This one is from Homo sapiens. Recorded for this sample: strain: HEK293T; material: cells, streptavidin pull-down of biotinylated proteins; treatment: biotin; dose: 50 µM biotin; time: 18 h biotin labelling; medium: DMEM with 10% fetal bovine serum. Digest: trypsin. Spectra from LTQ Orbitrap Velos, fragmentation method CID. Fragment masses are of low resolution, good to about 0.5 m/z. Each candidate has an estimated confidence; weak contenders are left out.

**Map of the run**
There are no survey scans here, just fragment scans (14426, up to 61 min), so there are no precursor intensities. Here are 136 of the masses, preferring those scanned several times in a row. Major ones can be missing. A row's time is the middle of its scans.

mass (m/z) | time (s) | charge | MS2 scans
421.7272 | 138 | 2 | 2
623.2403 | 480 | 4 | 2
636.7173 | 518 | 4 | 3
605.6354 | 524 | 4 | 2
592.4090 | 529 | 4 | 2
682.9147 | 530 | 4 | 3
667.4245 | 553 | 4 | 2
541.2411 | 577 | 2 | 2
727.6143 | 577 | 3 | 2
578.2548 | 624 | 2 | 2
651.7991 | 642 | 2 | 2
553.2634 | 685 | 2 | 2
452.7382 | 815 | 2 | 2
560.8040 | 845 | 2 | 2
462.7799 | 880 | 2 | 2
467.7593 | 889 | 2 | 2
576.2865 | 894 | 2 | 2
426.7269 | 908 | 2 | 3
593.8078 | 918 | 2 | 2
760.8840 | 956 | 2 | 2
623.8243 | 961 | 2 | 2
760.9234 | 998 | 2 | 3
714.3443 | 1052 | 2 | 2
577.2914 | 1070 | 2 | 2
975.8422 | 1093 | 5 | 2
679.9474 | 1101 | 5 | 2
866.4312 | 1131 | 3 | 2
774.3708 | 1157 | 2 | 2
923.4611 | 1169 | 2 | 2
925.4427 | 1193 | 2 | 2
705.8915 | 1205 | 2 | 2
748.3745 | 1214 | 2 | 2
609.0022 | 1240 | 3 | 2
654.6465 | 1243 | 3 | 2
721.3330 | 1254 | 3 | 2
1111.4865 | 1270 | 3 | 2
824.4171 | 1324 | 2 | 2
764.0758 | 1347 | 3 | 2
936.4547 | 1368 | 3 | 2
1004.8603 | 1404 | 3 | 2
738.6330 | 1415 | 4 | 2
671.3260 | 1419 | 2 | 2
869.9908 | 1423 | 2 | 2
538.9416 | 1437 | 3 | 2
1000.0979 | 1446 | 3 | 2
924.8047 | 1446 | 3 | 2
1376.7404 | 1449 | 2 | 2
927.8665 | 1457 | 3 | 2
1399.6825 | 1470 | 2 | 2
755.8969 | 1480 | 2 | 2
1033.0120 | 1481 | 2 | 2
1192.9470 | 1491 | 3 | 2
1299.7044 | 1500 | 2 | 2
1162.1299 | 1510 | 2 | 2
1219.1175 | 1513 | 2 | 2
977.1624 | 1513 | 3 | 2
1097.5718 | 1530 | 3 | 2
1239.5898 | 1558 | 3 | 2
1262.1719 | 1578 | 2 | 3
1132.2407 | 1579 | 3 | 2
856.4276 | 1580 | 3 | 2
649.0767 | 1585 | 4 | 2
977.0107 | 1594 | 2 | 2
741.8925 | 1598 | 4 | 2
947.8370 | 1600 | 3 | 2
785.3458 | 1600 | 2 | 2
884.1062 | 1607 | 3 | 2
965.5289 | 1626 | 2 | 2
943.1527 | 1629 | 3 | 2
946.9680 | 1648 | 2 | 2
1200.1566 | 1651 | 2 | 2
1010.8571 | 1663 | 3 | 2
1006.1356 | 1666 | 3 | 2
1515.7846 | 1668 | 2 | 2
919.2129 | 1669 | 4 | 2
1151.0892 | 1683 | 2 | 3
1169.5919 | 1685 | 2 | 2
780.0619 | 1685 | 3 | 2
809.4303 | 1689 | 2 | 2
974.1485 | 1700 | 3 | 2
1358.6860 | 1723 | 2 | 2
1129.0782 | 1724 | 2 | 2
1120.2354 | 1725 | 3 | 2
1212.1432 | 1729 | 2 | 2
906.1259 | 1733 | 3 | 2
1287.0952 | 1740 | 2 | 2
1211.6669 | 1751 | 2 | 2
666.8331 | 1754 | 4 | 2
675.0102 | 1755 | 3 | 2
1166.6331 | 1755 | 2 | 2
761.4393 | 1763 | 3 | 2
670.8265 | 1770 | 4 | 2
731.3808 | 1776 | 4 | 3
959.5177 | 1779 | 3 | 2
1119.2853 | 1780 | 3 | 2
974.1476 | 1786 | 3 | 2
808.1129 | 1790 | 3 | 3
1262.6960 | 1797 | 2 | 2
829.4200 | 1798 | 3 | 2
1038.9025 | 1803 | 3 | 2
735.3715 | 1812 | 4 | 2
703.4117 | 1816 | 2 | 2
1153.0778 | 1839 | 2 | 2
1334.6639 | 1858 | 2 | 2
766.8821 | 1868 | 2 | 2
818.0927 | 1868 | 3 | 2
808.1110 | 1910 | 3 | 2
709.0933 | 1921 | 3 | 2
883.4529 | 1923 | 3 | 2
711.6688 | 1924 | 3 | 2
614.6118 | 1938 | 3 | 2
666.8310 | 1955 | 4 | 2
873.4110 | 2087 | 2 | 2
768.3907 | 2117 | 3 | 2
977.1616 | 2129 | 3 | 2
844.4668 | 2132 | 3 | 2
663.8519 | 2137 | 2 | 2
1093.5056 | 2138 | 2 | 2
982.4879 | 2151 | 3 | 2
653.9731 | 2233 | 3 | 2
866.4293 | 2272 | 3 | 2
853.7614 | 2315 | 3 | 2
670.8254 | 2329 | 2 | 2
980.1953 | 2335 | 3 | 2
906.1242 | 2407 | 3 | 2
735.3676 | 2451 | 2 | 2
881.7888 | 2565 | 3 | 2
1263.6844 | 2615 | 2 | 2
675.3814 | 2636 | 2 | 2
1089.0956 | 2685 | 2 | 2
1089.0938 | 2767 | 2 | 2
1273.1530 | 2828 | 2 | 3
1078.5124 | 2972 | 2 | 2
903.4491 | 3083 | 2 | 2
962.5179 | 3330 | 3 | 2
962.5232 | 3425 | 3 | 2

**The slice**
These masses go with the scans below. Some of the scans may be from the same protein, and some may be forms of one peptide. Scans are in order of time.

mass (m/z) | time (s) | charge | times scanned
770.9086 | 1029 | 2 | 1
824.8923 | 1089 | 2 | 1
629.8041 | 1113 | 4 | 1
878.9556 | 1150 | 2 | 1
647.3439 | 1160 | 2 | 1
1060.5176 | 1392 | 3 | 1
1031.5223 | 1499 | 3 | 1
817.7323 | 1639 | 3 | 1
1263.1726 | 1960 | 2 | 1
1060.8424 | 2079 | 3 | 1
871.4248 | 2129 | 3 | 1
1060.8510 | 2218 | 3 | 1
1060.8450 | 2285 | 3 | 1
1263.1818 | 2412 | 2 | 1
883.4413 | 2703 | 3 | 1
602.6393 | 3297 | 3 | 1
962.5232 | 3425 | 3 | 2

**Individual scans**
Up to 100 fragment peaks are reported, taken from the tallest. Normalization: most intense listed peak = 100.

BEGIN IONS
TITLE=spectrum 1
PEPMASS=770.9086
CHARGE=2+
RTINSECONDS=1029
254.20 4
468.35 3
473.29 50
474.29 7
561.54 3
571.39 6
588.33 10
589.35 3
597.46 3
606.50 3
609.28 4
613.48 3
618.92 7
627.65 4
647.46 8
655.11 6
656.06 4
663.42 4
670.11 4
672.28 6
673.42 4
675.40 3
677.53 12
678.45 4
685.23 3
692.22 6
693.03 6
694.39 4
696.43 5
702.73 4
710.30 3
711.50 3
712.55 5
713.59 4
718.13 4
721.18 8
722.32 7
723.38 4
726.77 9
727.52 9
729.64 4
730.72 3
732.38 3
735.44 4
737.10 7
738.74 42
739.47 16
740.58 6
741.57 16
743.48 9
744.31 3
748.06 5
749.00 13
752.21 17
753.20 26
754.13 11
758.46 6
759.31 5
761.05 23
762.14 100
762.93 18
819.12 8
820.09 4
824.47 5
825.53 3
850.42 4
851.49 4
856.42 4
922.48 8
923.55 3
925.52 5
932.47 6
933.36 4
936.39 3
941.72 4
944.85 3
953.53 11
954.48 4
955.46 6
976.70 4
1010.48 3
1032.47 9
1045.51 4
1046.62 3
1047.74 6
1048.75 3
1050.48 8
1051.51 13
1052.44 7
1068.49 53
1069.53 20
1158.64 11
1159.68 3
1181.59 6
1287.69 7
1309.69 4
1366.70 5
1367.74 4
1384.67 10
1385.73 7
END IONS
Peak labels:
473.29 y4
588.33 y5 +D
932.47 y8 +TNE
1045.51 y9 +L
1158.64 y10 +L
1287.69 y11 +E
1384.67 y12 +P
254.20 b2 +RP
824.47 b7
953.53 b8 +E
1068.49 b9 +D
1181.59 b10 +L
1309.69 b11 +Q
936.39 b8-NH3
1050.48 b9-H2O
1051.51 b9-NH3
468.35 a4
925.52 a8
762.14 parent-H2O++
474.29 y4 isotope
589.35 y5 isotope
825.53 b7 isotope
933.36 y8 isotope
954.48 b8 isotope
1046.62 y9 isotope
1052.44 b9-NH3 isotope
1069.53 b9 isotope
1159.68 y10 isotope
1385.73 y12 isotope
Proposed sequence: RPELLTNEDLQGR, confident

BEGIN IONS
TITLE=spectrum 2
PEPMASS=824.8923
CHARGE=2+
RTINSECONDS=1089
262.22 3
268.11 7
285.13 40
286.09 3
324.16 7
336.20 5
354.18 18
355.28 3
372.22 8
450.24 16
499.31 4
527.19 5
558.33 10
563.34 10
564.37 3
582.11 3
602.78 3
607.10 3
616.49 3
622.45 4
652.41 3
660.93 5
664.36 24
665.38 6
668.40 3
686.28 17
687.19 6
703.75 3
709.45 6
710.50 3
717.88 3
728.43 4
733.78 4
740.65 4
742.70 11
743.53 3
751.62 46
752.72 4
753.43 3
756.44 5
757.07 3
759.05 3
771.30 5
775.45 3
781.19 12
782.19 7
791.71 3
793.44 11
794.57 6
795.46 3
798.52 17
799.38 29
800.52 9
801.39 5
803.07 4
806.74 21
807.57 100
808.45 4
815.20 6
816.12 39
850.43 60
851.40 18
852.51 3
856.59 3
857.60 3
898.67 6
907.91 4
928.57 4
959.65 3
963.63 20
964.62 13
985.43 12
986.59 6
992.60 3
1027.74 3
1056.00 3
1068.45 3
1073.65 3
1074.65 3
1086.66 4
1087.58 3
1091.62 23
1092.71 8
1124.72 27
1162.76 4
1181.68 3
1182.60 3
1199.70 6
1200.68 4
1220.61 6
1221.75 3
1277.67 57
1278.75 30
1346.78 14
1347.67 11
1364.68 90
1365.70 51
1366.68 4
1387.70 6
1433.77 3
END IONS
Peak labels:
262.22 y2 +SR
450.24 y4 +GM
563.34 y5 +L
664.36 y6 +T
793.44 y7 +E
850.43 y8 +G
963.63 y9 +L
1091.62 y10 +Q
1220.61 y11 +E
1277.67 y12 +G
1364.68 y13 +S
751.62 y14++ +H
285.13 b2 +FH
372.22 b3 +S
558.33 b5 +GE
686.28 b6 +Q
799.38 b7 +L
985.43 b9 +GE
1199.70 b11 +TL
1387.70 b13 +GM
775.45 y7-H2O
1073.65 y10-H2O
354.18 b3-H2O
668.40 b6-H2O
1068.45 b10-H2O
816.12 parent-H2O++
355.28 b3-H2O isotope
564.37 y5 isotope
665.38 y6 isotope
687.19 b6 isotope
794.57 y7 isotope
800.52 b7 isotope
851.40 y8 isotope
964.62 y9 isotope
986.59 b9 isotope
1092.71 y10 isotope
1200.68 b11 isotope
1221.75 y11 isotope
1278.75 y12 isotope
1365.70 y13 isotope
Proposed sequence: FHSGEQLGETLGMSR, confident

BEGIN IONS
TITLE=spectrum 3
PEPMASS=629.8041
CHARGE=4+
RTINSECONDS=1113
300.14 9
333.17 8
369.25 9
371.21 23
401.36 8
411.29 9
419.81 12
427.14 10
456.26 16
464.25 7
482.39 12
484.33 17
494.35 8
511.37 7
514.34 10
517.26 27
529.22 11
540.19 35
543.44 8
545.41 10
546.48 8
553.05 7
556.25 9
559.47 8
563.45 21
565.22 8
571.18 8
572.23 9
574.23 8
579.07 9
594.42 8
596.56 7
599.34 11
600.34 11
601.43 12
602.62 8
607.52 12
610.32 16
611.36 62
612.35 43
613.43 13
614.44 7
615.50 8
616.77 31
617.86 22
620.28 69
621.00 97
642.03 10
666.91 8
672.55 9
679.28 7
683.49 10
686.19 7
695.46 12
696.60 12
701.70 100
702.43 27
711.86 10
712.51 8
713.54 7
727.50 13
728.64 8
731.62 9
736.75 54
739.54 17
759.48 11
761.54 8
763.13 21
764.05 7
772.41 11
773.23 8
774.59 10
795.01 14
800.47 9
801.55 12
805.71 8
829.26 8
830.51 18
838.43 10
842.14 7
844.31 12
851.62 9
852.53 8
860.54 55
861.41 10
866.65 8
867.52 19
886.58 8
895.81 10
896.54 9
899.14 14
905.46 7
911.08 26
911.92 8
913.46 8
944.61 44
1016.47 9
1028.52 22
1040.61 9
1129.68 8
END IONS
Peak labels:
484.33 b4
727.50 b6 +QD
464.25 b8++ +TV
369.25 b3-H2O
594.42 b5-H2O
456.26 y7++ or a4
Proposed sequence: MVRPQDTVAYEDLSEDYTQKK, fairly confident

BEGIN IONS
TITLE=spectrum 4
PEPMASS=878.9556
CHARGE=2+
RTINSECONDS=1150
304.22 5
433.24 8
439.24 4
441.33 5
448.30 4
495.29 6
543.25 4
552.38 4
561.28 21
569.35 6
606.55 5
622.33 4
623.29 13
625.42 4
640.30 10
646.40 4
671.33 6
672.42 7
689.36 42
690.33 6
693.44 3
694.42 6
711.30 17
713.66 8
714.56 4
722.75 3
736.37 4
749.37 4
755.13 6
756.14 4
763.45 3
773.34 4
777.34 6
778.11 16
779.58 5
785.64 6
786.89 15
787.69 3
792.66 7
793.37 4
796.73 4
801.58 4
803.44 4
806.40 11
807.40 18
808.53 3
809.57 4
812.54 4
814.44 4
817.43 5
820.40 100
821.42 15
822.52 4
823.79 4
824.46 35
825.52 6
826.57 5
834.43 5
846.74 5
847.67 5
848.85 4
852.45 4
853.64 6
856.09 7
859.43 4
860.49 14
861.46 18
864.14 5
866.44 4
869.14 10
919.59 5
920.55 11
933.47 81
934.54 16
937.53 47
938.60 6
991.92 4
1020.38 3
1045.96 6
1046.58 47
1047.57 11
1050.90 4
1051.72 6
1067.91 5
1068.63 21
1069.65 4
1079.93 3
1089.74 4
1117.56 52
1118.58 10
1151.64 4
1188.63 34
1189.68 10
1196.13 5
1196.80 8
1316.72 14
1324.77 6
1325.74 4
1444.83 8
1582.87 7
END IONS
Peak labels:
304.22 y2 +ER
433.24 y3 +E
561.28 y4 +Q
689.36 y5 +Q
820.40 y6 +M
933.47 y7 +L
1046.58 y8 +L
1117.56 y9 +A
1188.63 y10 +A
1316.72 y11 +Q
1444.83 y12 +Q
786.89 y13++ +Q
441.33 b4
569.35 b5 +Q
640.30 b6 +A
711.30 b7 +A
824.46 b8 +L
937.53 b9 +L
1068.63 b10 +M
1196.80 b11 +Q
1324.77 b12 +Q
1582.87 b14 +EE
543.25 y4-H2O
671.33 y5-H2O
803.44 y6-NH3
778.11 y13-H2O++
552.38 b5-NH3
622.33 b6-H2O
623.29 b6-NH3
693.44 b7-H2O
694.42 b7-NH3
806.40 b8-H2O
807.40 b8-NH3
919.59 b9-H2O
920.55 b9-NH3
690.33 y5 isotope
808.53 b8-NH3 isotope
821.42 y6 isotope
825.52 b8 isotope
934.54 y7 isotope
938.60 b9 isotope
1047.57 y8 isotope
1069.65 b10 isotope
1118.58 y9 isotope
1189.68 y10 isotope
1325.74 b12 isotope
Proposed sequence: LAQQQAALLMQQEER, confident

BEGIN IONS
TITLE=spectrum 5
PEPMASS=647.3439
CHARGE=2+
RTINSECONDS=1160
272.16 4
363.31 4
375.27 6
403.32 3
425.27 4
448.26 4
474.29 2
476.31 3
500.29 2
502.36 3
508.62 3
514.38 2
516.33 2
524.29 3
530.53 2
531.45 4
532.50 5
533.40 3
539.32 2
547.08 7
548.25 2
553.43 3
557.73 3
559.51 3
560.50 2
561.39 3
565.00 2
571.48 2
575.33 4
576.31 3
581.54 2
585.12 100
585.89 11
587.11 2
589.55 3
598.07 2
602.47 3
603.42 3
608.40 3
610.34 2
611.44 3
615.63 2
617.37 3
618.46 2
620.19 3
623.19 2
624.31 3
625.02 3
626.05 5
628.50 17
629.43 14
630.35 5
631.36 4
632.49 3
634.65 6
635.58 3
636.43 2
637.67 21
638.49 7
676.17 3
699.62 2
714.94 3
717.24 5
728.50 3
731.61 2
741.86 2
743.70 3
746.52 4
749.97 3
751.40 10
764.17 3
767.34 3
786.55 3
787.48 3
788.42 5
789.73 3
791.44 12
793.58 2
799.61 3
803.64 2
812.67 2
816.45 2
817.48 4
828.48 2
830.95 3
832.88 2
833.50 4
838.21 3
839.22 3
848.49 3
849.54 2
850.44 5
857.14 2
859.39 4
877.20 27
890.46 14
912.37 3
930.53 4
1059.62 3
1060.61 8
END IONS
Peak labels:
448.26 y4
788.42 y7 +QLV
859.39 y8 +A
272.16 b3 +ATV
828.48 b8-H2O
Proposed sequence: ATVYAQLVESGR, fairly confident

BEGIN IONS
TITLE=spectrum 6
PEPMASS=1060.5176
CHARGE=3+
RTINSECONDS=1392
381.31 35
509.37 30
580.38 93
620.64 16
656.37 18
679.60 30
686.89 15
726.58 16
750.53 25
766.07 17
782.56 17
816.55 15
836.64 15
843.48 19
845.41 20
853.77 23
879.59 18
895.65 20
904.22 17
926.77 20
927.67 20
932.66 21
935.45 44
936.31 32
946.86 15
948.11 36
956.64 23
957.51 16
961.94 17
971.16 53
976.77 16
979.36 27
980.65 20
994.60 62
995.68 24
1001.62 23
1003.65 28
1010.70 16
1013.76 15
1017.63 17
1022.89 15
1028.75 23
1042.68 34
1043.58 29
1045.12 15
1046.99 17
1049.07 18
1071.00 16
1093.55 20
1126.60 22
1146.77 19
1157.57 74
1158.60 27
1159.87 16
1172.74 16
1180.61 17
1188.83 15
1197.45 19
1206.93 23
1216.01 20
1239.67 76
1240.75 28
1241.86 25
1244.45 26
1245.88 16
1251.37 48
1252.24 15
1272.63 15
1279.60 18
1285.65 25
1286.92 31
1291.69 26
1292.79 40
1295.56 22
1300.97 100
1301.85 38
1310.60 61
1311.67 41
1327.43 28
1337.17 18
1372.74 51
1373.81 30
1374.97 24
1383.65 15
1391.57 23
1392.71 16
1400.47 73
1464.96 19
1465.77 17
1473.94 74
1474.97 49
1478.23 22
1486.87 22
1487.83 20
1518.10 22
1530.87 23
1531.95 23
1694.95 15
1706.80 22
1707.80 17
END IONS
Peak labels:
381.31 y3 +FSK
509.37 y4 +Q
580.38 y5 +A
679.60 y6 +V
750.53 y7 +A
879.59 y8 +E
994.60 y9 +D
1157.57 y10 +Y
1285.65 y11 +Q
1372.74 y12 +S
686.89 y12++
1486.87 y13 +N
1706.80 y15 +GY
935.45 y16++ +Y
971.16 y17++ +A
956.64 b8
1126.60 b10 +LG
1239.67 b11 +L
620.64 b11++
1530.87 b14 +AYG
766.07 b14++
948.11 b17++ +YNS
1093.55 b19++ +QY
1251.37 b22++ +DEA
1300.97 b23++ +V
1400.47 b25++ +AQ
1292.79 b12-H2O
895.65 b16-H2O++
1291.69 b23-H2O++
1464.96 b26-H2O++
1473.94 b26++ or b13
957.51 b8 isotope
995.68 y9 isotope
1158.60 y10 isotope
1240.75 b11 isotope
1373.81 y12 isotope
1487.83 y13 isotope
1531.95 b14 isotope
1707.80 y15 isotope
Proposed sequence: LLAETHYQLGLAYGYNSQYDEAVAQFSK, confident

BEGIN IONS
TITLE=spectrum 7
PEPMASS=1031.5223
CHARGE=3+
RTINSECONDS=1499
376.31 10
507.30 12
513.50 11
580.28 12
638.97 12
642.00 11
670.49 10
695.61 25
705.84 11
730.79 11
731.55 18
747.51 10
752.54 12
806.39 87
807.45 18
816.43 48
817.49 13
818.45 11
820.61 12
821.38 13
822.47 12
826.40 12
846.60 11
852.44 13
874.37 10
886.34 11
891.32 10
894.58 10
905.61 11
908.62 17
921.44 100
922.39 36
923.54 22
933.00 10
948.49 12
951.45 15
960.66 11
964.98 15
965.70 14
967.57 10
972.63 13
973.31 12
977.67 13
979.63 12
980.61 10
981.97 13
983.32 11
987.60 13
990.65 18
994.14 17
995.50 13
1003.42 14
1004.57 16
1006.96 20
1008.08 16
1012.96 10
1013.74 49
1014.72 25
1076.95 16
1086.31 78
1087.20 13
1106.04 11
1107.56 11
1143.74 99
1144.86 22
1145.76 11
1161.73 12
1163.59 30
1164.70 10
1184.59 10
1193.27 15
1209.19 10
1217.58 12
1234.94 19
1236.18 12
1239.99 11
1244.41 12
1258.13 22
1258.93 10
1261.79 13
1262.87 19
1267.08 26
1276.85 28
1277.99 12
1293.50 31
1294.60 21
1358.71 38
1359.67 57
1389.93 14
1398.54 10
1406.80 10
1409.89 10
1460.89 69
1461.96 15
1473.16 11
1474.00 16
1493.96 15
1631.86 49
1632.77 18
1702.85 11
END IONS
Peak labels:
376.31 y3 +TQK
507.30 y4 +M
806.39 y7 +PMA
921.44 y8 +D
1163.59 y10 +EL
1631.86 y14
816.43 y14++
1702.85 y15 +A
1107.56 y20++
580.28 b6
977.67 b10
1276.85 b13 +EVA
1389.93 b14 +L
695.61 b14++
1460.89 b15 +A
1086.31 b21++
1143.74 b22++ +D
1293.50 b25++ +PMA
1358.71 b26++ +M
638.97 b13++ or y11++
908.62 y16++ or b18++
807.45 y7 isotope
922.39 y8 isotope
1164.70 y10 isotope
1277.99 b13 isotope
1461.96 b15 isotope
1632.77 y14 isotope
Proposed sequence: KGPAPELQGVEVALAPEELELDPMAMTQK via the M+1 peak, leaning

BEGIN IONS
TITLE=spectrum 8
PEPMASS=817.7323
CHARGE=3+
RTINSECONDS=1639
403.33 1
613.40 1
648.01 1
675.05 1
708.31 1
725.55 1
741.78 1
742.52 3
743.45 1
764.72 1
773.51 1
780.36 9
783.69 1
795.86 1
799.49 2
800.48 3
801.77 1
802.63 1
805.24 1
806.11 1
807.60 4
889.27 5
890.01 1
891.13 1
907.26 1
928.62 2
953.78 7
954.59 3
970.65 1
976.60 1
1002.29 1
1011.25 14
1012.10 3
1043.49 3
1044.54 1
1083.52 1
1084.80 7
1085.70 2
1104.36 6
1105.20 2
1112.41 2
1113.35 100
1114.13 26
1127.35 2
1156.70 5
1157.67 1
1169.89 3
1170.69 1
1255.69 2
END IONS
Peak labels:
1156.70 y12
1011.25 y22-NH3++
1157.67 y12 isotope
Proposed sequence: GEVGAPGSKGEAGPTGPMGAM(+15.99)GPLGPR, leaning; else GEVGAPGSKGEAGPTGPM(+15.99)GAMGPLGPR, doubtful
The site of the modification is ambiguous.

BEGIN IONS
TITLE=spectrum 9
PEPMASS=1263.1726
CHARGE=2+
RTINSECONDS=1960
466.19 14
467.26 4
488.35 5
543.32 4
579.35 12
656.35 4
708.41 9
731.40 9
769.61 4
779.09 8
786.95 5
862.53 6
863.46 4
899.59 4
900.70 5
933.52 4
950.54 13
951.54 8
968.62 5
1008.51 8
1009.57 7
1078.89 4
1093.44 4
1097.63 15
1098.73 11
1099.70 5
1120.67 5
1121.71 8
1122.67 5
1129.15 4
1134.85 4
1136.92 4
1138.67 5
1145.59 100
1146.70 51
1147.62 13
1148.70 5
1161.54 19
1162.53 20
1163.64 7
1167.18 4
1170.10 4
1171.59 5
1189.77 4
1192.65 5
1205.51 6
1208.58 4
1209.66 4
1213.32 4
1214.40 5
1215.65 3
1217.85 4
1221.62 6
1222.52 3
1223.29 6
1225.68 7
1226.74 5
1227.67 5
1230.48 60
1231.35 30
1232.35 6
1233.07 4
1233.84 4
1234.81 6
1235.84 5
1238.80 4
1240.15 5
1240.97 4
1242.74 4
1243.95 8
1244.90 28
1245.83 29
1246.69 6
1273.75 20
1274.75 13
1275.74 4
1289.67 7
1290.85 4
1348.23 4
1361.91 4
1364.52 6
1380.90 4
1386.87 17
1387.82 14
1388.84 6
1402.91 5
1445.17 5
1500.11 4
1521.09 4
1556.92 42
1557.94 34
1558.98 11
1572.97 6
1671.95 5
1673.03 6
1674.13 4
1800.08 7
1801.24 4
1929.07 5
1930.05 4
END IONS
Peak labels:
488.35 y4
731.40 y7 +GGE
862.53 y8 +M
1145.59 y10 +PW
1273.75 y11 +K
1386.87 y12 +I
1556.92 y14 +GI
779.09 y14++
1671.95 y15 +D
1800.08 y16 +Q
1929.07 y17 +E
968.62 b9
1138.67 b11 +GI
656.35 y6-H2O
466.19 b5-NH3
579.35 b6-NH3
708.41 b7-NH3
950.54 b9-H2O
1008.51 b10-NH3
1120.67 b11-H2O
1121.71 b11-NH3
1234.81 b12-NH3
1361.91 b13-H2O
467.26 b5-NH3 isotope
863.46 y8 isotope
1122.67 b11-NH3 isotope
1146.70 y10 isotope
1235.84 b12-NH3 isotope
1274.75 y11 isotope
1387.82 y12 isotope
1557.94 y14 isotope
1673.03 y15 isotope
1801.24 y16 isotope
1930.05 y17 isotope
Proposed sequence: QGALLLEQDGIIKPWMGGEISLR via the M+1 peak, doubtful; else Q(+0.98)GALLLEQDGIIKPWMGGEISLR, doubtful

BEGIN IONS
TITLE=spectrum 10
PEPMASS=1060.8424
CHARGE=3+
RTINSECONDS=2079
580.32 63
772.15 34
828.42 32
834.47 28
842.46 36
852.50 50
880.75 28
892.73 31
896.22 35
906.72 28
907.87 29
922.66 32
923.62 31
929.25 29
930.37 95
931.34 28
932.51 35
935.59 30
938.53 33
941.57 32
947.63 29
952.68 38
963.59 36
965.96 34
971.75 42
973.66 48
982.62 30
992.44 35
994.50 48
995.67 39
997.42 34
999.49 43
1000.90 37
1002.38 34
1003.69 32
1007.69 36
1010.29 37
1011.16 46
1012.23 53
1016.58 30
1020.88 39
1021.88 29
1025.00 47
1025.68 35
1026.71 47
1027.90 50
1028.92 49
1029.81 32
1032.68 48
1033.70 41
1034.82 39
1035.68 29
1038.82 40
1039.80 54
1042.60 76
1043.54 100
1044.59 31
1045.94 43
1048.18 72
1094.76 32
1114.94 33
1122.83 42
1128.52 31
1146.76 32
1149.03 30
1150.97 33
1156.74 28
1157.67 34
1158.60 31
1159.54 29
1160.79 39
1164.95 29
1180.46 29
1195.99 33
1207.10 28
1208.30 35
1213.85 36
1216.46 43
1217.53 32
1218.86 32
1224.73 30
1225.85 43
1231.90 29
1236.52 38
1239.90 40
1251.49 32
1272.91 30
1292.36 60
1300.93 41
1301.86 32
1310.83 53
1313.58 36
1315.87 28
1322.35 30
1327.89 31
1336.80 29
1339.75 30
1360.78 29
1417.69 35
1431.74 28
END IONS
Peak labels:
580.32 y5
994.50 y9
1157.67 y10 +Y
971.75 y17++
1027.90 y18++ +L
828.42 b7
1310.83 b12
1251.49 b22++
1336.80 b24++ +VA
1207.10 b21-H2O++
1158.60 y10 isotope
Proposed sequence: LLAETHYQLGLAYGYN(+0.98)SQYDEAVAQFSK, doubtful; else LLAETHYQLGLAYGYNSQ(+0.98)YDEAVAQFSK, doubtful
The site of the modification is ambiguous.

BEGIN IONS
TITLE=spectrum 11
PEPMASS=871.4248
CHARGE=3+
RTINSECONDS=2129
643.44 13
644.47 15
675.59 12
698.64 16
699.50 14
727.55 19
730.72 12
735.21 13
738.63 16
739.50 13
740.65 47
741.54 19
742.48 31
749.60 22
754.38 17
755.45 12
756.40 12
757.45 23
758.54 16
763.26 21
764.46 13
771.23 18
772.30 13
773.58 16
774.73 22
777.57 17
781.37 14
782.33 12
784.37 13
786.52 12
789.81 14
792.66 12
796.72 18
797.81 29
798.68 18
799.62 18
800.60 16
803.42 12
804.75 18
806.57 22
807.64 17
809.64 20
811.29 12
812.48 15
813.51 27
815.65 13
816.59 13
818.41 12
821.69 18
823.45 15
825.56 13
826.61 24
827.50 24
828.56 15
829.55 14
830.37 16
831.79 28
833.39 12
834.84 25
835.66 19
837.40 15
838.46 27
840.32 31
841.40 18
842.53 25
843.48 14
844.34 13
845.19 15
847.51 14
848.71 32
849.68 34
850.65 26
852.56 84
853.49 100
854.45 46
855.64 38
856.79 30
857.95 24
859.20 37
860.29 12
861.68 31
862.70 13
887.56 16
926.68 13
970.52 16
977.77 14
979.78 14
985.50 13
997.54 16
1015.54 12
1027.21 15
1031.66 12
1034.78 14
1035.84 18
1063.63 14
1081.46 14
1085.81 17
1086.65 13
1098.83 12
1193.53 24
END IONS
Peak labels:
853.49 y7
1081.46 y9 +EV
742.48 y19+++
859.20 b7
854.45 y7 isotope
860.29 b7 isotope
Proposed sequence: MQQKKSQDLESVQEVGGSYWQR via the M+1 peak, tentative

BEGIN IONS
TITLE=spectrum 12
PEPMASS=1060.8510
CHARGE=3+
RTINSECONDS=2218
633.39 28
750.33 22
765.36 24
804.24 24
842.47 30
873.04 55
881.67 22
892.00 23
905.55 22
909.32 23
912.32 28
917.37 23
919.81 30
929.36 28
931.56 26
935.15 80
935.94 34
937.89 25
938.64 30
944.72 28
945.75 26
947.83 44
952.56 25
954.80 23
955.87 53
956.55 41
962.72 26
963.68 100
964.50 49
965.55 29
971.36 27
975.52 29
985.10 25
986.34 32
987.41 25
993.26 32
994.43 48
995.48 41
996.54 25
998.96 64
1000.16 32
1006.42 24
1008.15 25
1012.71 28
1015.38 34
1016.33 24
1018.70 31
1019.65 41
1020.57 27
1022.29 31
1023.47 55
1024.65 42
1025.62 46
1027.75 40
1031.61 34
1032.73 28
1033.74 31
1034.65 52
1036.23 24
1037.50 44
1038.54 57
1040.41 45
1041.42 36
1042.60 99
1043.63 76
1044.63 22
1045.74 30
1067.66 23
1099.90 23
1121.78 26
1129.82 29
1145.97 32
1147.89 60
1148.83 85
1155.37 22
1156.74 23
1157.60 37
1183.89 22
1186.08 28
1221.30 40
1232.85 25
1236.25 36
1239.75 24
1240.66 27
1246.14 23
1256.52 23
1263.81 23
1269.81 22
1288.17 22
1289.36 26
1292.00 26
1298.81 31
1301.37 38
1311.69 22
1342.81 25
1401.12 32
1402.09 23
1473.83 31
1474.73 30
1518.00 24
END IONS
Peak labels:
750.33 y7
994.43 y9 +DE
1157.60 y10 +Y
1027.75 y18++
956.55 b8
1239.75 b11 +LGL
947.83 b17++
1473.83 b13 or b26++
Proposed sequence: LLAETHYQLGLAYGYNSQYDEAVAQFSK via the M+1 peak, doubtful; else LLAETHYQLGLAYGYNSQ(+0.98)YDEAVAQFSK, doubtful; else LLAETHYQLGLAYGYN(+0.98)SQYDEAVAQFSK, doubtful

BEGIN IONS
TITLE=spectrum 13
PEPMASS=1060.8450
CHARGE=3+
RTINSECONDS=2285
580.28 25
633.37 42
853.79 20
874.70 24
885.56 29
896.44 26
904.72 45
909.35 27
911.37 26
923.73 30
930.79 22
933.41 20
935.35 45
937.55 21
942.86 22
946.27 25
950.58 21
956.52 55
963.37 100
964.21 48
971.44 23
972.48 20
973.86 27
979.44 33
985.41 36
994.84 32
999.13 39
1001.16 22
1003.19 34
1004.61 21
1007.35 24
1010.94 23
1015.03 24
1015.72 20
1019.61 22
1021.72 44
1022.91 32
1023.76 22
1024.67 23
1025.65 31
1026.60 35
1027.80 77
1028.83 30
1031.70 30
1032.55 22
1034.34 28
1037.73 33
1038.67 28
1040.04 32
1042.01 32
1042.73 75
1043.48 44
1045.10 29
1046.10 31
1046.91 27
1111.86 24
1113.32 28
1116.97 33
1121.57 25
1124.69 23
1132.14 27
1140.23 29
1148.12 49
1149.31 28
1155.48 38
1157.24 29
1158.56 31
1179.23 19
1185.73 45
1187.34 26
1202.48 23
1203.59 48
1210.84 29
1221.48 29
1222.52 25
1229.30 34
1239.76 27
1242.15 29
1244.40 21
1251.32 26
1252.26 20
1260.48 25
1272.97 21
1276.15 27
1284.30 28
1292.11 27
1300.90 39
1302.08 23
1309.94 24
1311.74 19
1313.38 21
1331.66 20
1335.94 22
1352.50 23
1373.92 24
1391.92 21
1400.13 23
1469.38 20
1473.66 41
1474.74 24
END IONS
Peak labels:
580.28 y5
853.79 y15++
935.35 y16++ +Y
1027.80 y18++ +LA
985.41 y26+++
956.52 b8
1239.76 b11 +LGL
904.72 b16++
1251.32 b22++
1300.90 b23++ +V
1400.13 b25++ +AQ
1473.66 b26++ or b13
Proposed sequence: LLAETHYQLGLAYGYNSQYDEAVAQFSK via the M+1 peak, doubtful; else LLAETHYQLGLAYGYN(+0.98)SQYDEAVAQFSK, doubtful; else LLAETHYQLGLAYGYNSQ(+0.98)YDEAVAQFSK, doubtful

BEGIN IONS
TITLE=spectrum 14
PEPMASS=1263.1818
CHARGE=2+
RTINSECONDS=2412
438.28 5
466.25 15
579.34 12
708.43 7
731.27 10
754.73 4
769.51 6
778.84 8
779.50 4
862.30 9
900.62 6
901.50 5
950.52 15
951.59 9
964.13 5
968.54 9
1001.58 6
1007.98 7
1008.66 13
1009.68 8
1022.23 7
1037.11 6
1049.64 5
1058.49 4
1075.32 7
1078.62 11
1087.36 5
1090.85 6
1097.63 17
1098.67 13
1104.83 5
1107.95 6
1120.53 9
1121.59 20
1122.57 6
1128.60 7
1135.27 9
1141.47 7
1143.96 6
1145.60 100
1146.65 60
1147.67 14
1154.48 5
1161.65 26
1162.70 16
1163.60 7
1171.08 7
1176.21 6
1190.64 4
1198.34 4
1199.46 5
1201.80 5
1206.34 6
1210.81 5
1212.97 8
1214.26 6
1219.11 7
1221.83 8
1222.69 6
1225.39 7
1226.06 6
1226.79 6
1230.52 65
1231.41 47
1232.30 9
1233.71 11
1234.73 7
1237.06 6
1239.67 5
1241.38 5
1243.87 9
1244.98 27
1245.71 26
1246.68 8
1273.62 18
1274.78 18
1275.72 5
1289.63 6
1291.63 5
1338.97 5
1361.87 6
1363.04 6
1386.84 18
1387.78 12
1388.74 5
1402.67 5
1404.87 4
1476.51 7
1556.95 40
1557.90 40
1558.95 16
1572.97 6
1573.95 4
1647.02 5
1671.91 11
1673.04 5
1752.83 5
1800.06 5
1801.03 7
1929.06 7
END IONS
Peak labels:
731.27 y7
862.30 y8 +M
1145.60 y10 +PW
1273.62 y11 +K
1386.84 y12 +I
1556.95 y14 +GI
1671.91 y15 +D
1800.06 y16 +Q
900.62 y16++
1929.06 y17 +E
968.54 b9
1128.60 y10-NH3
466.25 b5-NH3
579.34 b6-NH3
708.43 b7-NH3
950.52 b9-H2O
1008.66 b10-NH3
1120.53 b11-H2O
1121.59 b11-NH3
1233.71 b12-H2O
1361.87 b13-H2O
1009.68 b10-NH3 isotope
1122.57 b11-NH3 isotope
1146.65 y10 isotope
1274.78 y11 isotope
1387.78 y12 isotope
1557.90 y14 isotope
1673.04 y15 isotope
1801.03 y16 isotope
Proposed sequence: QGALLLEQDGIIKPWMGGEISLR via the M+1 peak, fairly confident

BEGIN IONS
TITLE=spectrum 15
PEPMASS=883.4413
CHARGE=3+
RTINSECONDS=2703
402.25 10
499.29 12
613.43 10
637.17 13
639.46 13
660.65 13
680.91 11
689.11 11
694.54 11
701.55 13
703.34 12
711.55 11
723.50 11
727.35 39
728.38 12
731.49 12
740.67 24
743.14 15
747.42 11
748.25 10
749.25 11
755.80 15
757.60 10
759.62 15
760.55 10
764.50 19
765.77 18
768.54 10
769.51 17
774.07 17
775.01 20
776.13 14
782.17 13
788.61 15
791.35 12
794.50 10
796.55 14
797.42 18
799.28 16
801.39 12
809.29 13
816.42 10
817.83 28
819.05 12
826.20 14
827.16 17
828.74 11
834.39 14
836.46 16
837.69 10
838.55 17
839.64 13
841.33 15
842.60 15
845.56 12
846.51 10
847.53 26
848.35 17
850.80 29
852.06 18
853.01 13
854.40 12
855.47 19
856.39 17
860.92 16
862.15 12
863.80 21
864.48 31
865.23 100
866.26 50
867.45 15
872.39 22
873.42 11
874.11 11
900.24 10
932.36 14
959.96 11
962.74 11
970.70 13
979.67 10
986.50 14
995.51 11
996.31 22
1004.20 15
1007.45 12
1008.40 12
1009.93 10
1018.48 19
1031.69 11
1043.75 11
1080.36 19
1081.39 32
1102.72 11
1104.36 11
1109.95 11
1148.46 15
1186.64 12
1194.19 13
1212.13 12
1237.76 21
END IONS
Peak labels:
801.39 y7
1102.72 y10 +VSD
639.46 b6
774.07 b14++
1237.76 b23++
Proposed sequence: ISNRPAFMPSEGKMVSDIAGAWQR, fairly confident

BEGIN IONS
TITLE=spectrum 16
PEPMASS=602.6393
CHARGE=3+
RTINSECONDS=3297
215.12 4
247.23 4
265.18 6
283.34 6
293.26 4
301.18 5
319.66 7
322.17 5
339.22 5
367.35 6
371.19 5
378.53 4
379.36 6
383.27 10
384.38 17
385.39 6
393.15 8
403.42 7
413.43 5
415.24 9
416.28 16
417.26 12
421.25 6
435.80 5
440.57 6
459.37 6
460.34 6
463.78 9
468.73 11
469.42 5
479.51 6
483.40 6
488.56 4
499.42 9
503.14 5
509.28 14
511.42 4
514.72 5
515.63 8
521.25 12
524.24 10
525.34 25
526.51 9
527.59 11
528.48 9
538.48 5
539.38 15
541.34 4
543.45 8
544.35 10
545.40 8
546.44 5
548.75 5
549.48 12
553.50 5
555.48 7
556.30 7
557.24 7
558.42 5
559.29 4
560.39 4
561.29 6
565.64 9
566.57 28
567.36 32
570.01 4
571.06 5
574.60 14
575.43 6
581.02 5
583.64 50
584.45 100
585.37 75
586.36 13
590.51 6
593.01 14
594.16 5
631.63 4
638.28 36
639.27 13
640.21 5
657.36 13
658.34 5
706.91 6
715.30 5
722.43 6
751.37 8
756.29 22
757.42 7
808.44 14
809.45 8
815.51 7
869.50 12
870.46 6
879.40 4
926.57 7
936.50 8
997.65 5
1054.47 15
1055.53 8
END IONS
Peak labels:
524.24 y4
638.28 y5 +N
751.37 y6 +I
808.44 y7 +G
879.40 y8 +A
936.50 y9 +G
468.73 y9++
525.34 y10++ +I
416.28 b5
544.35 b6 +Q
657.36 b7 +I
756.29 b8 +V
869.50 b9 +I
926.57 b10 +G
463.78 b10++
997.65 b11 +A
499.42 b11++
1054.47 b12 +G
584.45 b13++ +I
639.27 y5 isotope
658.34 b7 isotope
757.42 b8 isotope
809.45 y7 isotope
870.46 b9 isotope
1055.53 b12 isotope
Proposed sequence: TGDAAQIVIGAGINM(+15.99)AMR via the M+1 peak, fairly confident

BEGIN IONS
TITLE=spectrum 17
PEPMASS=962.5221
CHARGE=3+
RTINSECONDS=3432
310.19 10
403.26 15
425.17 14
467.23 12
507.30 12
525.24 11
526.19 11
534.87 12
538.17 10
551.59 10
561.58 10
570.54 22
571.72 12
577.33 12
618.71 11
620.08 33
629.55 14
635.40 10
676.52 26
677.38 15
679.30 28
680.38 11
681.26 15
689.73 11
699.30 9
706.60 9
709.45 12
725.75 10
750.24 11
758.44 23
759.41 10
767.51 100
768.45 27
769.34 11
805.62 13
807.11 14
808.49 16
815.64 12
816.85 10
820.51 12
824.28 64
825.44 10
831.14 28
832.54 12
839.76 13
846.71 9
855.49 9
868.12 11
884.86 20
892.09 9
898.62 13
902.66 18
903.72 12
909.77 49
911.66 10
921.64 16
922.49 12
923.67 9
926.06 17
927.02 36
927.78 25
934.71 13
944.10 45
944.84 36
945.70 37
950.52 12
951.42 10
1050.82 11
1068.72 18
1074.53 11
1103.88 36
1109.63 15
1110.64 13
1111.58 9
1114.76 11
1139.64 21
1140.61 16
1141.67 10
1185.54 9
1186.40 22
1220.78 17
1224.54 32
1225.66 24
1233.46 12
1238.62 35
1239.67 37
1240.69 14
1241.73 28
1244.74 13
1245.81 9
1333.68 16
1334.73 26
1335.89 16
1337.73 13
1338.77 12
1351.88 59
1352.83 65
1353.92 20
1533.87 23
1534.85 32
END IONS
Peak labels:
403.26 y3 +LDR
679.30 y5 +YL
921.64 y7 +NQ
1109.63 y9 +ST
1224.54 y10 +D
1337.73 y11 +I
1533.87 y13 +PV
767.51 y13++
824.28 y14++ +L
1068.72 b11
1139.64 b12 +A
1238.62 b13 +V
620.08 b13++
1351.88 b14 +L
676.52 b14++
831.14 b17++ +PVI
1103.88 b22++
1241.73 b24++ +YL
635.40 b6-H2O
680.38 y5 isotope
922.49 y7 isotope
1110.64 y9 isotope
1140.61 b12 isotope
1225.66 y10 isotope
1338.77 y11 isotope
Proposed sequence: QILGQLDGGSVAVLPVIDSTNQYLLDR via the M+1 peak, fairly confident

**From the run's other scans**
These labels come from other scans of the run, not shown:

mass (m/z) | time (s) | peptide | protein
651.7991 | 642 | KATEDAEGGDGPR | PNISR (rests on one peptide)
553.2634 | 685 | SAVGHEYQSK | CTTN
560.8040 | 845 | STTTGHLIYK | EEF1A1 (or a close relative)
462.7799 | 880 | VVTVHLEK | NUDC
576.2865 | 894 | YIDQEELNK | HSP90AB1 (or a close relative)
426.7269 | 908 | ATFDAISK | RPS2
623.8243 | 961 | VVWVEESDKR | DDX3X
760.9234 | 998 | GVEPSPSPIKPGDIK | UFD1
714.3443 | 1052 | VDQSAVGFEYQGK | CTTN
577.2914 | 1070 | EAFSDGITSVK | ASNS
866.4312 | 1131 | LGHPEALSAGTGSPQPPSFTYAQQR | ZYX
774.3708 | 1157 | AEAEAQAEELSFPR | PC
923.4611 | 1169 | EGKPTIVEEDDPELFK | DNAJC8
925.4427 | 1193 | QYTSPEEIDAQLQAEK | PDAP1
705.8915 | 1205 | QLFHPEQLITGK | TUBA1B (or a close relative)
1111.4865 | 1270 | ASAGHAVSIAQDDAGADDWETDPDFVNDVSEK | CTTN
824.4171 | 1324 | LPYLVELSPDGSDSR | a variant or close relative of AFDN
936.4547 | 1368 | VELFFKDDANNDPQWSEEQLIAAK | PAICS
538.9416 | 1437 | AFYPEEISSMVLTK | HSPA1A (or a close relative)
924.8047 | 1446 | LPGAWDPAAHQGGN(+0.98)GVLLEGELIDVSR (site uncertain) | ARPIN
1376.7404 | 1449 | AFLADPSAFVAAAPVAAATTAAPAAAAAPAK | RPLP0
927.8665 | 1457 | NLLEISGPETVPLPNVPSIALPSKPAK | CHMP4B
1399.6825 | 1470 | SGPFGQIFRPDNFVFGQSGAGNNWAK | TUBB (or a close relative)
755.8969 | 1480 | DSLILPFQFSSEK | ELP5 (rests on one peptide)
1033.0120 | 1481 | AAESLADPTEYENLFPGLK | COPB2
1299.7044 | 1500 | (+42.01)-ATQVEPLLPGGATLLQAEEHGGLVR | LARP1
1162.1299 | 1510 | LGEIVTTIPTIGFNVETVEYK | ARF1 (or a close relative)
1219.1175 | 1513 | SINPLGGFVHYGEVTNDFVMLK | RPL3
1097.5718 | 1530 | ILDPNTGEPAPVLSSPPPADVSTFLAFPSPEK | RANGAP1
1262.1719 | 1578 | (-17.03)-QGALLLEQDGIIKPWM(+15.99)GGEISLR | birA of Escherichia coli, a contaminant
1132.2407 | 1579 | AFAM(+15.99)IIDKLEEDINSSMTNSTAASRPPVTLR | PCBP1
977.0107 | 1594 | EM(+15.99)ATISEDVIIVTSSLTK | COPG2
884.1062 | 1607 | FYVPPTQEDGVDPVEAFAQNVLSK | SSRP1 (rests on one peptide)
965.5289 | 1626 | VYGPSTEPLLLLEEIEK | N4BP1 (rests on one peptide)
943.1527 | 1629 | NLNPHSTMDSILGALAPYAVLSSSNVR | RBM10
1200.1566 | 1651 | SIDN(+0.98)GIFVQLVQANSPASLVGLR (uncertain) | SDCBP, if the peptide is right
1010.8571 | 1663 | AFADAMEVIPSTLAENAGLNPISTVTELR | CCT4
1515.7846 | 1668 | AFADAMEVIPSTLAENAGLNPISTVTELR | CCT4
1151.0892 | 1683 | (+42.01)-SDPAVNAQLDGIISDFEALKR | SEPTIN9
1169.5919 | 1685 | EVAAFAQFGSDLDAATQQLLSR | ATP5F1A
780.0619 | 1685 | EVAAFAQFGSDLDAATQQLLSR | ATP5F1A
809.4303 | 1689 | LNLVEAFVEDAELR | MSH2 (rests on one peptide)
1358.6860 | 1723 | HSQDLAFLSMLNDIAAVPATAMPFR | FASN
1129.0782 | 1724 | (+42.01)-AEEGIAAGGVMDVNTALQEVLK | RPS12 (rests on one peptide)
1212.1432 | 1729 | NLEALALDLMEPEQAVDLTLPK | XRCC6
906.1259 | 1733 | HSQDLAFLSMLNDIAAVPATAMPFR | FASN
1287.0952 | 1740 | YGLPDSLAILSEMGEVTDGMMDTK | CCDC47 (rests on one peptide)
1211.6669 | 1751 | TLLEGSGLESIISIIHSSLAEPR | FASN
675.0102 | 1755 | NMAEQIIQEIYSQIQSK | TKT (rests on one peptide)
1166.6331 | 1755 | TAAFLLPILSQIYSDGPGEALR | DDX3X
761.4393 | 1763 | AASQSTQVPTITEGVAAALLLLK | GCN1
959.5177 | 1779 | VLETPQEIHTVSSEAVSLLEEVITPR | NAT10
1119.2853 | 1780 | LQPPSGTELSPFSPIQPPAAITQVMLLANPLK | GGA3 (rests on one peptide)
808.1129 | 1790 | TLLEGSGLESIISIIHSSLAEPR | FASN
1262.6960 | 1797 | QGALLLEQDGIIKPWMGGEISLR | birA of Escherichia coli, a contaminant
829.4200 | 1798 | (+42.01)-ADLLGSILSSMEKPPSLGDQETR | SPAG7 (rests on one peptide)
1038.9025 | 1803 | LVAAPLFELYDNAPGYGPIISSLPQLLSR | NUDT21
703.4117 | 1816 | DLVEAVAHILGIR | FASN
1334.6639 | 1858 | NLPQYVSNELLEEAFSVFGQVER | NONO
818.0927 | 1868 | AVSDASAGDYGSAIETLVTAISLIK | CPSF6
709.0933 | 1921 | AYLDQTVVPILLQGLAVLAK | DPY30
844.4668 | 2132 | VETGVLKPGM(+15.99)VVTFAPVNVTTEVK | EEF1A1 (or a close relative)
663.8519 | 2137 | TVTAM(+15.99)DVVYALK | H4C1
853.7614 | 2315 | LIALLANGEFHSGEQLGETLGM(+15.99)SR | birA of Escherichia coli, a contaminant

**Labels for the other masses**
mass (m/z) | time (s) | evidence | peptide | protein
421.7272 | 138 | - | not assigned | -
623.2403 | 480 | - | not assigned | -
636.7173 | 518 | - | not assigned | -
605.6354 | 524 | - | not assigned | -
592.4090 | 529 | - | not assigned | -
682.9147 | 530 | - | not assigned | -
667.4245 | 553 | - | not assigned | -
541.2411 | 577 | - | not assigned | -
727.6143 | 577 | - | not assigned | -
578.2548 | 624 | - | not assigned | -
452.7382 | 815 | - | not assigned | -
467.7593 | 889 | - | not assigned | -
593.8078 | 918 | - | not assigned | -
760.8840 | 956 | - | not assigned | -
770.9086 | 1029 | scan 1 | RPELLTNEDLQGR | PRMT7
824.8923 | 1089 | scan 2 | FHSGEQLGETLGMSR | birA of Escherichia coli, a contaminant
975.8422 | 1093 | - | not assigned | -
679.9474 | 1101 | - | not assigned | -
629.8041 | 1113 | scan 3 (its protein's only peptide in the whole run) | MVRPQDTVAYEDLSEDYTQKK | ZNF852 (rests on one peptide)
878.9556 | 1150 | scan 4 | LAQQQAALLMQQEER | SF3B2
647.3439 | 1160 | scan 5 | ATVYAQLVESGR | PRMT7
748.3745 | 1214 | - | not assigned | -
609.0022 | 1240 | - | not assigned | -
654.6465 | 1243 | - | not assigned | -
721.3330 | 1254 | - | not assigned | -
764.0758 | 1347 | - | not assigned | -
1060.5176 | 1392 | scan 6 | LLAETHYQLGLAYGYNSQYDEAVAQFSK | NASP
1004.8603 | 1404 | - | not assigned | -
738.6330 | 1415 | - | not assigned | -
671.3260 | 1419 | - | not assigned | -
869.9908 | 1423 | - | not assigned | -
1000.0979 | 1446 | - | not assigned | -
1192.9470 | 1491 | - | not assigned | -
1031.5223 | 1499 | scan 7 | KGPAPELQGVEVALAPEELELDPMAMTQK via the M+1 peak (uncertain) | SF3B2, if the peptide is right
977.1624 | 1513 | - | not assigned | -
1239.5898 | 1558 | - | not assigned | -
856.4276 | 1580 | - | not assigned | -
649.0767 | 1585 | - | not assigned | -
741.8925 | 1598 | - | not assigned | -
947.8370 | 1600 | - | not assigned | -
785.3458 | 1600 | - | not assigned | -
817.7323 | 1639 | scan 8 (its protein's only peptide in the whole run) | GEVGAPGSKGEAGPTGPMGAM(+15.99)GPLGPR (uncertain) | COL5A2, if the peptide is right (rests on one peptide)
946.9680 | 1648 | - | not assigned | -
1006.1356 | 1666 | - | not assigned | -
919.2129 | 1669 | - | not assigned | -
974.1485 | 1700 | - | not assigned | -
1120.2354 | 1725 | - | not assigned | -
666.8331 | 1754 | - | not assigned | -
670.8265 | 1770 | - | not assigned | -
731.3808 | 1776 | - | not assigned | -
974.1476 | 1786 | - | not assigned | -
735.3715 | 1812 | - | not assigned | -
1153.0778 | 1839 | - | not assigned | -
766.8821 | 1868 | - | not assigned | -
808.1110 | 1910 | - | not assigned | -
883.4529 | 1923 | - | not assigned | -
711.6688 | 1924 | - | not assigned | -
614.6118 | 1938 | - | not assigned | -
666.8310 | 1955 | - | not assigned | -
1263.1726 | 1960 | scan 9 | QGALLLEQDGIIKPWMGGEISLR via the M+1 peak (only a guess) | birA of Escherichia coli, a contaminant, if the peptide is right
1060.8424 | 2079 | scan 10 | LLAETHYQLGLAYGYN(+0.98)SQYDEAVAQFSK (only a guess) | NASP, if the peptide is right
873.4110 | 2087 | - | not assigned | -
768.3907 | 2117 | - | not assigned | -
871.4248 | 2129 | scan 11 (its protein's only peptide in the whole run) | MQQKKSQDLESVQEVGGSYWQR via the M+1 peak (only a guess) | HEATR1, if the peptide is right (rests on one peptide)
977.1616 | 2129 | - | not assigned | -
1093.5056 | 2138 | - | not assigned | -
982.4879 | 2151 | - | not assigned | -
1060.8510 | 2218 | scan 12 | LLAETHYQLGLAYGYNSQYDEAVAQFSK via the M+1 peak (only a guess) | NASP, if the peptide is right
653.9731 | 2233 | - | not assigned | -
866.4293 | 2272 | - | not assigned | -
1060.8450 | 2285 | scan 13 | LLAETHYQLGLAYGYNSQYDEAVAQFSK via the M+1 peak (only a guess) | NASP, if the peptide is right
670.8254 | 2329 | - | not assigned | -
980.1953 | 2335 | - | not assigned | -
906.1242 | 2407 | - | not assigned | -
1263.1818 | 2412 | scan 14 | QGALLLEQDGIIKPWMGGEISLR via the M+1 peak | birA of Escherichia coli, a contaminant
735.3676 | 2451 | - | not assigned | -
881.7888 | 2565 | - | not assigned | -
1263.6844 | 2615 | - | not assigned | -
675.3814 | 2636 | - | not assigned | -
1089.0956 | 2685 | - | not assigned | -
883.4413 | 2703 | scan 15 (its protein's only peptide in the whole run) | ISNRPAFMPSEGKMVSDIAGAWQR | ACTN2 (rests on one peptide)
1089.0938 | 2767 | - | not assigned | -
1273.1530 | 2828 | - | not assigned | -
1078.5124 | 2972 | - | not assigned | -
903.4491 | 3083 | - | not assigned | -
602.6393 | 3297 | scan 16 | TGDAAQIVIGAGINM(+15.99)AMR via the M+1 peak | birA of Escherichia coli, a contaminant
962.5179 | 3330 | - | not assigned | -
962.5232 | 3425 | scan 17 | QILGQLDGGSVAVLPVIDSTNQYLLDR via the M+1 peak | birA of Escherichia coli, a contaminant

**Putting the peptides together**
- Scans 1 and 5: 2 peptides of Protein arginine N-methyltransferase 7 (PRMT7, Q9NVM4). These scans cover residues 178-189 and 458-470 of its 692 residues.
- Scans 2, 14, 16 and 17: 4 peptides of Bifunctional ligase/repressor BirA (birA, P06709, Escherichia coli), a common contaminant. These scans cover residues 19-33, 71-97, 195-212 and 295-317 of its 321 residues. Scan 9 may belong here too.